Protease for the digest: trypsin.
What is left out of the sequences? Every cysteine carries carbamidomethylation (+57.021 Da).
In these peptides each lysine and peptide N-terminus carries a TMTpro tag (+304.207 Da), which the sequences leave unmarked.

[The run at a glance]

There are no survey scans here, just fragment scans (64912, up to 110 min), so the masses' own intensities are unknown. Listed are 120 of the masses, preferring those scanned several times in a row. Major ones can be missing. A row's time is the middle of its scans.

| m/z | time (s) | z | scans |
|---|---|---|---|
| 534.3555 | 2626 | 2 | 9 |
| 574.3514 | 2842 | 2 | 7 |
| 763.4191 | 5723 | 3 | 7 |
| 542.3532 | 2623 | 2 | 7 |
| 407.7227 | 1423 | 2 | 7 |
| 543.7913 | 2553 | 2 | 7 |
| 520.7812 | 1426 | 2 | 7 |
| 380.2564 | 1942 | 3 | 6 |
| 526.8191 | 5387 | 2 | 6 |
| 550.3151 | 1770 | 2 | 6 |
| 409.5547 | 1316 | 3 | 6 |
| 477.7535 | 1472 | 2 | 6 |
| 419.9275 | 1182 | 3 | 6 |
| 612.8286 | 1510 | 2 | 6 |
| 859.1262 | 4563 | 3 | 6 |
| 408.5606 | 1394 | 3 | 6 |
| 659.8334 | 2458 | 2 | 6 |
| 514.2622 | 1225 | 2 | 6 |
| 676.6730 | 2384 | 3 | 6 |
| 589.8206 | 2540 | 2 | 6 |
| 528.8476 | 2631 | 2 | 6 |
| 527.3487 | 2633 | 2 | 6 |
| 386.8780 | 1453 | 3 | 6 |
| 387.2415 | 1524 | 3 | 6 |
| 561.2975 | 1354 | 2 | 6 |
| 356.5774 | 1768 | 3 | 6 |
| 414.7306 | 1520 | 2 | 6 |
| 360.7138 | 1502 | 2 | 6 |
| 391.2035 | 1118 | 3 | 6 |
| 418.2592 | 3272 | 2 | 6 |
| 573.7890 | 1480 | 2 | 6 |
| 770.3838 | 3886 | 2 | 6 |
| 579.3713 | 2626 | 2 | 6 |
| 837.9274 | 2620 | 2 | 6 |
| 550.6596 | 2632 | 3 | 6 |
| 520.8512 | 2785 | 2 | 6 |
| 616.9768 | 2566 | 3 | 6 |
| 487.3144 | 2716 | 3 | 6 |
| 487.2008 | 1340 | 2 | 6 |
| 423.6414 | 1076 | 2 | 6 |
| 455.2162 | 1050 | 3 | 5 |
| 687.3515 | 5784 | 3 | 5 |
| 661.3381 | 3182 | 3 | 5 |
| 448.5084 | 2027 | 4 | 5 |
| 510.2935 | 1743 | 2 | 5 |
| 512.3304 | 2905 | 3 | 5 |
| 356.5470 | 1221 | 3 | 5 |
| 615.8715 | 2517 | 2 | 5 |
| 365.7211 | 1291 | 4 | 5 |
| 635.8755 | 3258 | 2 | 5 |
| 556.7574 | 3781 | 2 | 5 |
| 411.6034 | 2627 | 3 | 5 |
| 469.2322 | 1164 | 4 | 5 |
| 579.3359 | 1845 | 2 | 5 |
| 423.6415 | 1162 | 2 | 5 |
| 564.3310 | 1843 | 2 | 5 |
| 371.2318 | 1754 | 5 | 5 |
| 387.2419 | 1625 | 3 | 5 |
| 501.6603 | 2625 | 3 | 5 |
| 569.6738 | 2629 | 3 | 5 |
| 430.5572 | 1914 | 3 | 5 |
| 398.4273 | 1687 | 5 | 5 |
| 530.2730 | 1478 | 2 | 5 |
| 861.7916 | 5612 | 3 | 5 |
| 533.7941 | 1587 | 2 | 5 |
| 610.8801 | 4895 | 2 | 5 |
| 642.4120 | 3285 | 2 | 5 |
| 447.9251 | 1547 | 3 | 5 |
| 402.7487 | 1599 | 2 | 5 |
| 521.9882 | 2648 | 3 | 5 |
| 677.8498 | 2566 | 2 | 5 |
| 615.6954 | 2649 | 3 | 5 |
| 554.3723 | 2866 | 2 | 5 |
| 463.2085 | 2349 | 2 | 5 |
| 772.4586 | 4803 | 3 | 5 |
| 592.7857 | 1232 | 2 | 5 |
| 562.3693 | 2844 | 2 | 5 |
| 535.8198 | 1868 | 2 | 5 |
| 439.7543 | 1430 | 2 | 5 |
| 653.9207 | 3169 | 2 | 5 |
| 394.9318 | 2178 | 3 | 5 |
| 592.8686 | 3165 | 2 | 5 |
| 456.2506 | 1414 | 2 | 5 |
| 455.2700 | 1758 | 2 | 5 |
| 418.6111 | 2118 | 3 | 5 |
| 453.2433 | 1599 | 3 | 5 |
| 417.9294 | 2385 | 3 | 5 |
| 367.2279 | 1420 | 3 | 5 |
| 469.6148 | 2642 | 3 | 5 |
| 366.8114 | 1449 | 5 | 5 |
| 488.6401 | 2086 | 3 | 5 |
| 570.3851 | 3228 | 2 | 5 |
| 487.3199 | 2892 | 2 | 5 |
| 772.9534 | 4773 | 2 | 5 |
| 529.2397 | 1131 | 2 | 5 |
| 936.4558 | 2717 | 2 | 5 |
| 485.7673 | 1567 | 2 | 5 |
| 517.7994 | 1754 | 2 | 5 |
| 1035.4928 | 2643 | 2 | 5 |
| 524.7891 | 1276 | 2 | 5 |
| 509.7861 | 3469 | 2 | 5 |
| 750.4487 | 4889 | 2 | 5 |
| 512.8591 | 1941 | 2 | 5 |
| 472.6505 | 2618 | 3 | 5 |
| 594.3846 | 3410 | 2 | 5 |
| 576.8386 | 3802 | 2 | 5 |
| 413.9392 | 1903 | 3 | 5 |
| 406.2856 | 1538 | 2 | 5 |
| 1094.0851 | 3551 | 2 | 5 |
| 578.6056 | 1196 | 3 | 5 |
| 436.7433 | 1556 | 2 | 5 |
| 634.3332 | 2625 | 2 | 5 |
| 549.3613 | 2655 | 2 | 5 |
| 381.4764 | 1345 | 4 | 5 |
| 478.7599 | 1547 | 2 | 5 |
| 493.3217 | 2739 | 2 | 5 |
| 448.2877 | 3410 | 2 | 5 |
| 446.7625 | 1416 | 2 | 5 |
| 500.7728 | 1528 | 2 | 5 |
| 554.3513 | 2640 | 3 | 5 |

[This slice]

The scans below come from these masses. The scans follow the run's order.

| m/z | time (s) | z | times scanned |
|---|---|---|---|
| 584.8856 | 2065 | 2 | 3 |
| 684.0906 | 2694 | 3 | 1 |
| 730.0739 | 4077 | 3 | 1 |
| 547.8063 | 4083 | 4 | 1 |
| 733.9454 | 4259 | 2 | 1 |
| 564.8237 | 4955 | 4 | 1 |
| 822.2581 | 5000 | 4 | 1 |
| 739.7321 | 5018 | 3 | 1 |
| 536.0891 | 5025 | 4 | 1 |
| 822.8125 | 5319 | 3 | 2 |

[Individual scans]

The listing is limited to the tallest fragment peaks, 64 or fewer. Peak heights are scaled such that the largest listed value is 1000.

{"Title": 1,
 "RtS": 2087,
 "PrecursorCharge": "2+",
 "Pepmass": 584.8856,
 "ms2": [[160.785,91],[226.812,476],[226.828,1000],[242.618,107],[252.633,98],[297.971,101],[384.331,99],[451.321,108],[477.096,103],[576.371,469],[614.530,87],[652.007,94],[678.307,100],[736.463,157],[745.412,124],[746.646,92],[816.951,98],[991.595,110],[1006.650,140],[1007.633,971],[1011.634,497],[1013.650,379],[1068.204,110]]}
Fragment matches: no assignments
Top hit: none found

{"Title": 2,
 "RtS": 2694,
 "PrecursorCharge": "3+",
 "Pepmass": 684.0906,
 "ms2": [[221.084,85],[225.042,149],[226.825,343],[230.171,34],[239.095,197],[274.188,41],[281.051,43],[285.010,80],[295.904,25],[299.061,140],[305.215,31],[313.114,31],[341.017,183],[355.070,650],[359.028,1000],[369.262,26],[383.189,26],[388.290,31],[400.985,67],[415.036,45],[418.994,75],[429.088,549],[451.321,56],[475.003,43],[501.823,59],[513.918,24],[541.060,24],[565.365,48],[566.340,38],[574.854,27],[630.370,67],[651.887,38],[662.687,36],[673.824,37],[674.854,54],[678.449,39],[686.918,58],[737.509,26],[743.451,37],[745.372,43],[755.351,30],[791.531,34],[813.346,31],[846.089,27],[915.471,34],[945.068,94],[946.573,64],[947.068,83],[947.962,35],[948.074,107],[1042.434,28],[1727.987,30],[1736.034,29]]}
Fragment matches:
305.22 → intact tag
369.26 → b1^2+
451.32 → y1
501.82 → b3^2+
565.37 → y2
566.34 → b4^2+
630.37 → b5^2+
678.45 → y3
686.92 → b6^2+
737.51 → b1
743.45 → b7^2+
791.53 → y4
Top hit: KHQEQLLNK (very likely)

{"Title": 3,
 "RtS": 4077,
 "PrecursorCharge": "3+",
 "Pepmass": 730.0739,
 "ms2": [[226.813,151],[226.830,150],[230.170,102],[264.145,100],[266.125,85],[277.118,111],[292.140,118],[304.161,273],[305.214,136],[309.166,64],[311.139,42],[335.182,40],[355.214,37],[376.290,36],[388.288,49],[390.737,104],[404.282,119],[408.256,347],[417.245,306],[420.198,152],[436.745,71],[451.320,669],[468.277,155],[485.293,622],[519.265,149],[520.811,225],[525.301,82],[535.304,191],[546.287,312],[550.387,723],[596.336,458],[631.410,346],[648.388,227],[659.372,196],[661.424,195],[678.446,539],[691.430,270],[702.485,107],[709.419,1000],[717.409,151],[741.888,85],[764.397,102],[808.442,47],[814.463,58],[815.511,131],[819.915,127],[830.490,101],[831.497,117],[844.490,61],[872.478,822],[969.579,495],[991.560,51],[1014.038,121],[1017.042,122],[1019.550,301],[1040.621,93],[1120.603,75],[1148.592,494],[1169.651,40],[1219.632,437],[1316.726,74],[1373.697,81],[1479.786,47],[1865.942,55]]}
Fragment matches:
266.13 → HQ internal
277.12 → FE internal
292.14 → PGH internal
305.21 → intact tag
311.14 → YF internal
408.26 → y4^2+
420.20 → PGHQ internal
451.32 → y1
468.28 → b1
485.29 → y6^2+
519.27 → PGHQV internal
520.81 → y7^2+
525.30 → b2
550.39 → y2
596.34 → b3
661.42 → y3-NH3
678.45 → y3
709.42 → b4
815.51 → y4
819.92 → b12^2+
844.49 → a5
872.48 → b5
969.58 → y6
991.56 → a6
1019.55 → b6
1040.62 → y7
1120.60 → a7
1148.59 → b7
1169.65 → y8
1219.63 → b8
1316.73 → y9
1373.70 → b10
1479.79 → y10
Top hit: YGALYFEAPGHQVK (near certain)

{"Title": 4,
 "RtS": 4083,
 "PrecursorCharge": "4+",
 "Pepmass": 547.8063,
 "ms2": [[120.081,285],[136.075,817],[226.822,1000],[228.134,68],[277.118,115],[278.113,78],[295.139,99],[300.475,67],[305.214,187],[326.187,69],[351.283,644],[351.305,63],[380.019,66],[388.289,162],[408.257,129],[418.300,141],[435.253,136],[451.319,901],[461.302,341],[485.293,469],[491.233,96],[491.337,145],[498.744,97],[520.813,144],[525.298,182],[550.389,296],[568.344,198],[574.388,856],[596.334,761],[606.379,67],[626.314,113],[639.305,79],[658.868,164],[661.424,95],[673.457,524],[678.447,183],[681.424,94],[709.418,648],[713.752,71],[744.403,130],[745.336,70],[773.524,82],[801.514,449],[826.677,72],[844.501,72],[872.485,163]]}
The same neutral mass as scan 3, in a different charge state and at about the same time. Recurring here: that scan's b4, b5, y1, y2, y3, y4^2+, y6^2+ and y7^2+.
Fragment matches:
120.08 → immonium F
136.08 → immonium Y
228.13 → QV internal
277.12 → FE internal
305.21 → intact tag
408.26 → y4^2+
451.32 → y1
485.29 → y6^2+
520.81 → y7^2+
525.30 → b2
550.39 → y2
568.34 → a3
596.33 → b3
658.87 → y9^2+
661.42 → y3-NH3
678.45 → y3
681.42 → a4
709.42 → b4
872.49 → b5
Top hit: YGALYFEAPGHQVK (near certain)

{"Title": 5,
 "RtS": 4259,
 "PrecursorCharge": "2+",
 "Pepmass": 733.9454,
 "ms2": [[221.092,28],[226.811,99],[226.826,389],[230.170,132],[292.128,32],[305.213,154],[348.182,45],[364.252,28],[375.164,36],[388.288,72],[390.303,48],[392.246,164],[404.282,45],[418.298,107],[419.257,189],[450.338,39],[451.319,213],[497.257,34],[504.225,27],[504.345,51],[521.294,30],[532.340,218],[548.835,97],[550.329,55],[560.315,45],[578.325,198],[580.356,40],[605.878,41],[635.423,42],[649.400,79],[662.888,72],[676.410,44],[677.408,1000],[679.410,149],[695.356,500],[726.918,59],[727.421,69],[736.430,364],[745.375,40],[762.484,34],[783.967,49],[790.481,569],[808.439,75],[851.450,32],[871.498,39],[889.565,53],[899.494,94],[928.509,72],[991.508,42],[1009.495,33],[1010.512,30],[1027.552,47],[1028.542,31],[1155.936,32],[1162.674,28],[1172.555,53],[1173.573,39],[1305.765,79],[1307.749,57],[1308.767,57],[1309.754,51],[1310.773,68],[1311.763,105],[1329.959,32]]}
Fragment matches:
305.21 → intact tag
364.25 → a1
392.25 → b1
451.32 → y1
550.33 → a2
560.32 → b2-H2O
578.33 → b2
580.36 → y2
649.40 → a3
677.41 → y3
762.48 → a4
790.48 → b4
889.57 → y5
Top hit: SWVIPEK (toss-up)

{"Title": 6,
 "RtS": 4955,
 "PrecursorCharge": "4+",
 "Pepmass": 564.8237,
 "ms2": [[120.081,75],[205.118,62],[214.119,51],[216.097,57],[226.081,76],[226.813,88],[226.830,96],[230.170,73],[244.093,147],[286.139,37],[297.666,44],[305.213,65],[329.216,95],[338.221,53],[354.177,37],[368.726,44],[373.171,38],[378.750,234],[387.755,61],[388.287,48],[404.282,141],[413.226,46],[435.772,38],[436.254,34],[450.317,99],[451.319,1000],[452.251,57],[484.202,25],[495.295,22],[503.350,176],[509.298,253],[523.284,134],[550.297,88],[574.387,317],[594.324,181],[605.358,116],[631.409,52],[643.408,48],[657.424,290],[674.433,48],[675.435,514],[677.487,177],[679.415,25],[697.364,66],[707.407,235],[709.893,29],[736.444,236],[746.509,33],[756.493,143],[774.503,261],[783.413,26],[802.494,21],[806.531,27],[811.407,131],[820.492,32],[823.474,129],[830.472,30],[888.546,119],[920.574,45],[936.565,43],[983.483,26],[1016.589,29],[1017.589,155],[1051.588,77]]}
Fragment matches:
305.21 → intact tag
368.73 → y6^2+
413.23 → y3
452.25 → b1
495.30 → a2
523.28 → b2
594.32 → b3
643.41 → b4-CH4SO
679.42 → a4
707.41 → b4
709.89 → y13-H2O^2+
736.44 → y6
756.49 → b5-CH4SO
820.49 → b5
823.47 → y7
936.57 → y8
1051.59 → y9
Top hit: M(+15.99)AALIQSGLDLSPIITHR (near certain)

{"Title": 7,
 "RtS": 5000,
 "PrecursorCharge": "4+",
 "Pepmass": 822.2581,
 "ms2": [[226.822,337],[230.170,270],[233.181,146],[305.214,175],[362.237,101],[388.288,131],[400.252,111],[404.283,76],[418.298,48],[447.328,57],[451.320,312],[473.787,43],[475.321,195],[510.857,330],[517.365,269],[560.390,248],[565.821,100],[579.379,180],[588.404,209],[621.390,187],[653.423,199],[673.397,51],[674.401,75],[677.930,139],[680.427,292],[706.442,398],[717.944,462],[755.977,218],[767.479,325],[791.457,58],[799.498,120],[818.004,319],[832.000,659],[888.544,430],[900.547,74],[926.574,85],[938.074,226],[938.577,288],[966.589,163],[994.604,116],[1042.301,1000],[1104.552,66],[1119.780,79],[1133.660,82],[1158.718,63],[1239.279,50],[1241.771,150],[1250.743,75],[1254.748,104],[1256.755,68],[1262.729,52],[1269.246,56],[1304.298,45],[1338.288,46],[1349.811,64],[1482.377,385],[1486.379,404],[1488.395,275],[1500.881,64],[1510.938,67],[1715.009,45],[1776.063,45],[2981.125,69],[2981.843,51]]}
Fragment matches:
305.21 → intact tag
362.24 → b1
447.33 → a2
451.32 → y1
475.32 → b2
510.86 → b4^2+
560.39 → b5^2+
579.38 → y2
588.40 → b3
621.39 → y5^2+
653.42 → b7^2+
677.93 → y6^2+
680.43 → y3
706.44 → y7^2+
717.94 → b8^2+
755.98 → y8^2+
767.48 → b9^2+
791.46 → y4-H2O
818.00 → precursor-NH3^4+
832.00 → b10^2+
888.54 → b11^2+
926.57 → y11^2+
938.07 → b12^2+
938.58 → b12^2+ isotope
966.59 → b13^2+
1119.78 → b5
1133.66 → y15^2+
1239.28 → b15^2+
1241.77 → y5
1349.81 → y16^2+
1510.94 → y8
1776.06 → b11
Top hit: GIIKVGEEVEIVGIKETQK (near certain)

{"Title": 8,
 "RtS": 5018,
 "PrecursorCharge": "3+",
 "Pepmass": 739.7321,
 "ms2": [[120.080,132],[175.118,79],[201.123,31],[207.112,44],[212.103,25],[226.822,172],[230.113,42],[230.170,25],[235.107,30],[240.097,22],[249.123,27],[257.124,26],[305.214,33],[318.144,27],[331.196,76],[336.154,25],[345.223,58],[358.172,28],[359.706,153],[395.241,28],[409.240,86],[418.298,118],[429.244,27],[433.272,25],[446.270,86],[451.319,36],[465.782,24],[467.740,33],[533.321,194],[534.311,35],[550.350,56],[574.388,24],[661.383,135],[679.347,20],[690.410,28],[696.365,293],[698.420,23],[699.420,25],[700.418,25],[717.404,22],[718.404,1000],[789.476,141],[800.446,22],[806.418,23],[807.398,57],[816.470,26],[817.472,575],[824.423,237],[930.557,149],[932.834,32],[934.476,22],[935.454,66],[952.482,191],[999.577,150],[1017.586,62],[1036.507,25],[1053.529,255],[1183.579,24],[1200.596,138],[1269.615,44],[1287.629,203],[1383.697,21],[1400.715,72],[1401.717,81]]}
Fragment matches:
120.08 → immonium F
175.12 → y1
201.12 → LS internal
207.11 → SF-CO internal
212.10 → TQ-H2O internal
230.11 → TQ internal
235.11 → SF internal
249.12 → FT internal
257.12 → QQ internal
305.21 → intact tag
318.14 → SFT-H2O internal
336.15 → SFT internal
345.22 → y3
358.17 → TQQ internal
418.30 → b1
429.24 → y4-NH3
446.27 → y4
467.74 → y8-H2O^2+
533.32 → b2
661.38 → b3
690.41 → a4
696.37 → y6
718.40 → b4
789.48 → a5
800.45 → b5-NH3
806.42 → y7-H2O
807.40 → y7-NH3
817.47 → b5
824.42 → y7
930.56 → b6
934.48 → y8-H2O
935.45 → y8-NH3
952.48 → y8
999.58 → b7-H2O
1017.59 → b7
1036.51 → y9-NH3
1053.53 → y9
1183.58 → y10-NH3
1200.60 → y10
1269.62 → y11-H2O
1287.63 → y11
1383.70 → y12-NH3
1400.72 → y12
1401.72 → y12 isotope
Top hit: LDQGVLSFTQQYSTGLR (near certain)

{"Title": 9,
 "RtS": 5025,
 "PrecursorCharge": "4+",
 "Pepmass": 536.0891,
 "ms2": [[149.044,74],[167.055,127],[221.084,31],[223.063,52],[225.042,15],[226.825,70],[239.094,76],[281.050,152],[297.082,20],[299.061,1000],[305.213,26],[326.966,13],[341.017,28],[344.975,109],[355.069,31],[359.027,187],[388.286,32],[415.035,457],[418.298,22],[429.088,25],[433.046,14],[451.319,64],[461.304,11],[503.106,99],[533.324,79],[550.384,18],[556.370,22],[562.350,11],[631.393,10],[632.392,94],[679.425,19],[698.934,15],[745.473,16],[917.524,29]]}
Fragment matches:
305.21 → intact tag
418.30 → b1
451.32 → y1
533.32 → b2
550.38 → y2
556.37 → y4^2+
632.39 → b3
679.43 → y3
698.93 → y7^2+
745.47 → b4
917.52 → b6
Top hit: LDVLDGLKEVK (very likely)

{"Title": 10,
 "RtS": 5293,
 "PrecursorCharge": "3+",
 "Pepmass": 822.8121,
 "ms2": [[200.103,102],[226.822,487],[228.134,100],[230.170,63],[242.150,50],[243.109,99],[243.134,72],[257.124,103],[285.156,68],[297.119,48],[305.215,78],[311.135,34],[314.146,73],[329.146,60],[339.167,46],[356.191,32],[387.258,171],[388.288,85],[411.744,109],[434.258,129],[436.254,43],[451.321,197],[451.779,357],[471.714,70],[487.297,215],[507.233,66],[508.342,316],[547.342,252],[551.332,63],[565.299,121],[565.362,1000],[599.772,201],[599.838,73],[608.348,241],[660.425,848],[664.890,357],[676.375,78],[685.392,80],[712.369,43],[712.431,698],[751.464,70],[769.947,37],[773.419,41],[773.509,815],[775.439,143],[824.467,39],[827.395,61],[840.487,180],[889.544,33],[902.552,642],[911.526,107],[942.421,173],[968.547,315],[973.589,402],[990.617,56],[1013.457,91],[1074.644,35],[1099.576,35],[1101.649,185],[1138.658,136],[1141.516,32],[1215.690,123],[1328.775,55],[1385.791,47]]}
Fragment matches:
200.10 → AQ internal
228.13 → NL internal
242.15 → LGA internal
243.11 → QN internal
243.13 → IE internal
257.12 → GAQ internal
285.16 → NLG internal
305.22 → intact tag
311.14 → EAQ-H2O internal
314.15 → AQN internal
329.15 → EAQ internal
356.19 → QNL internal
434.26 → b1
451.32 → y1
508.34 → y2
547.34 → b2
565.36 → y3
660.43 → b3
712.43 → y4
773.51 → b4
840.49 → y5
902.55 → b5
911.53 → y6
968.55 → y7
973.59 → b6
1101.65 → b7
1138.66 → y9
1215.69 → b8
1328.78 → b9
1385.79 → b10
Top hit: ELLIEAQNLGLGAQFGGK (near certain)

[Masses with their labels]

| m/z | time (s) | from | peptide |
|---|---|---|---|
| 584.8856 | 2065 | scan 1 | no label |
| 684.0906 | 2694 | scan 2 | KHQEQLLNK |
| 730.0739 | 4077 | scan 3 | YGALYFEAPGHQVK |
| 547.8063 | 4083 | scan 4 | YGALYFEAPGHQVK |
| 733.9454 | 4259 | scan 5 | SWVIPEK (uncertain) |
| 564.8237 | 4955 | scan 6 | M(+15.99)AALIQSGLDLSPIITHR |
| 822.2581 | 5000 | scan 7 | GIIKVGEEVEIVGIKETQK |
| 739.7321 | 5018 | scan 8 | LDQGVLSFTQQYSTGLR |
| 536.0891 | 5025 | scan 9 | LDVLDGLKEVK |
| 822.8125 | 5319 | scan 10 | ELLIEAQNLGLGAQFGGK |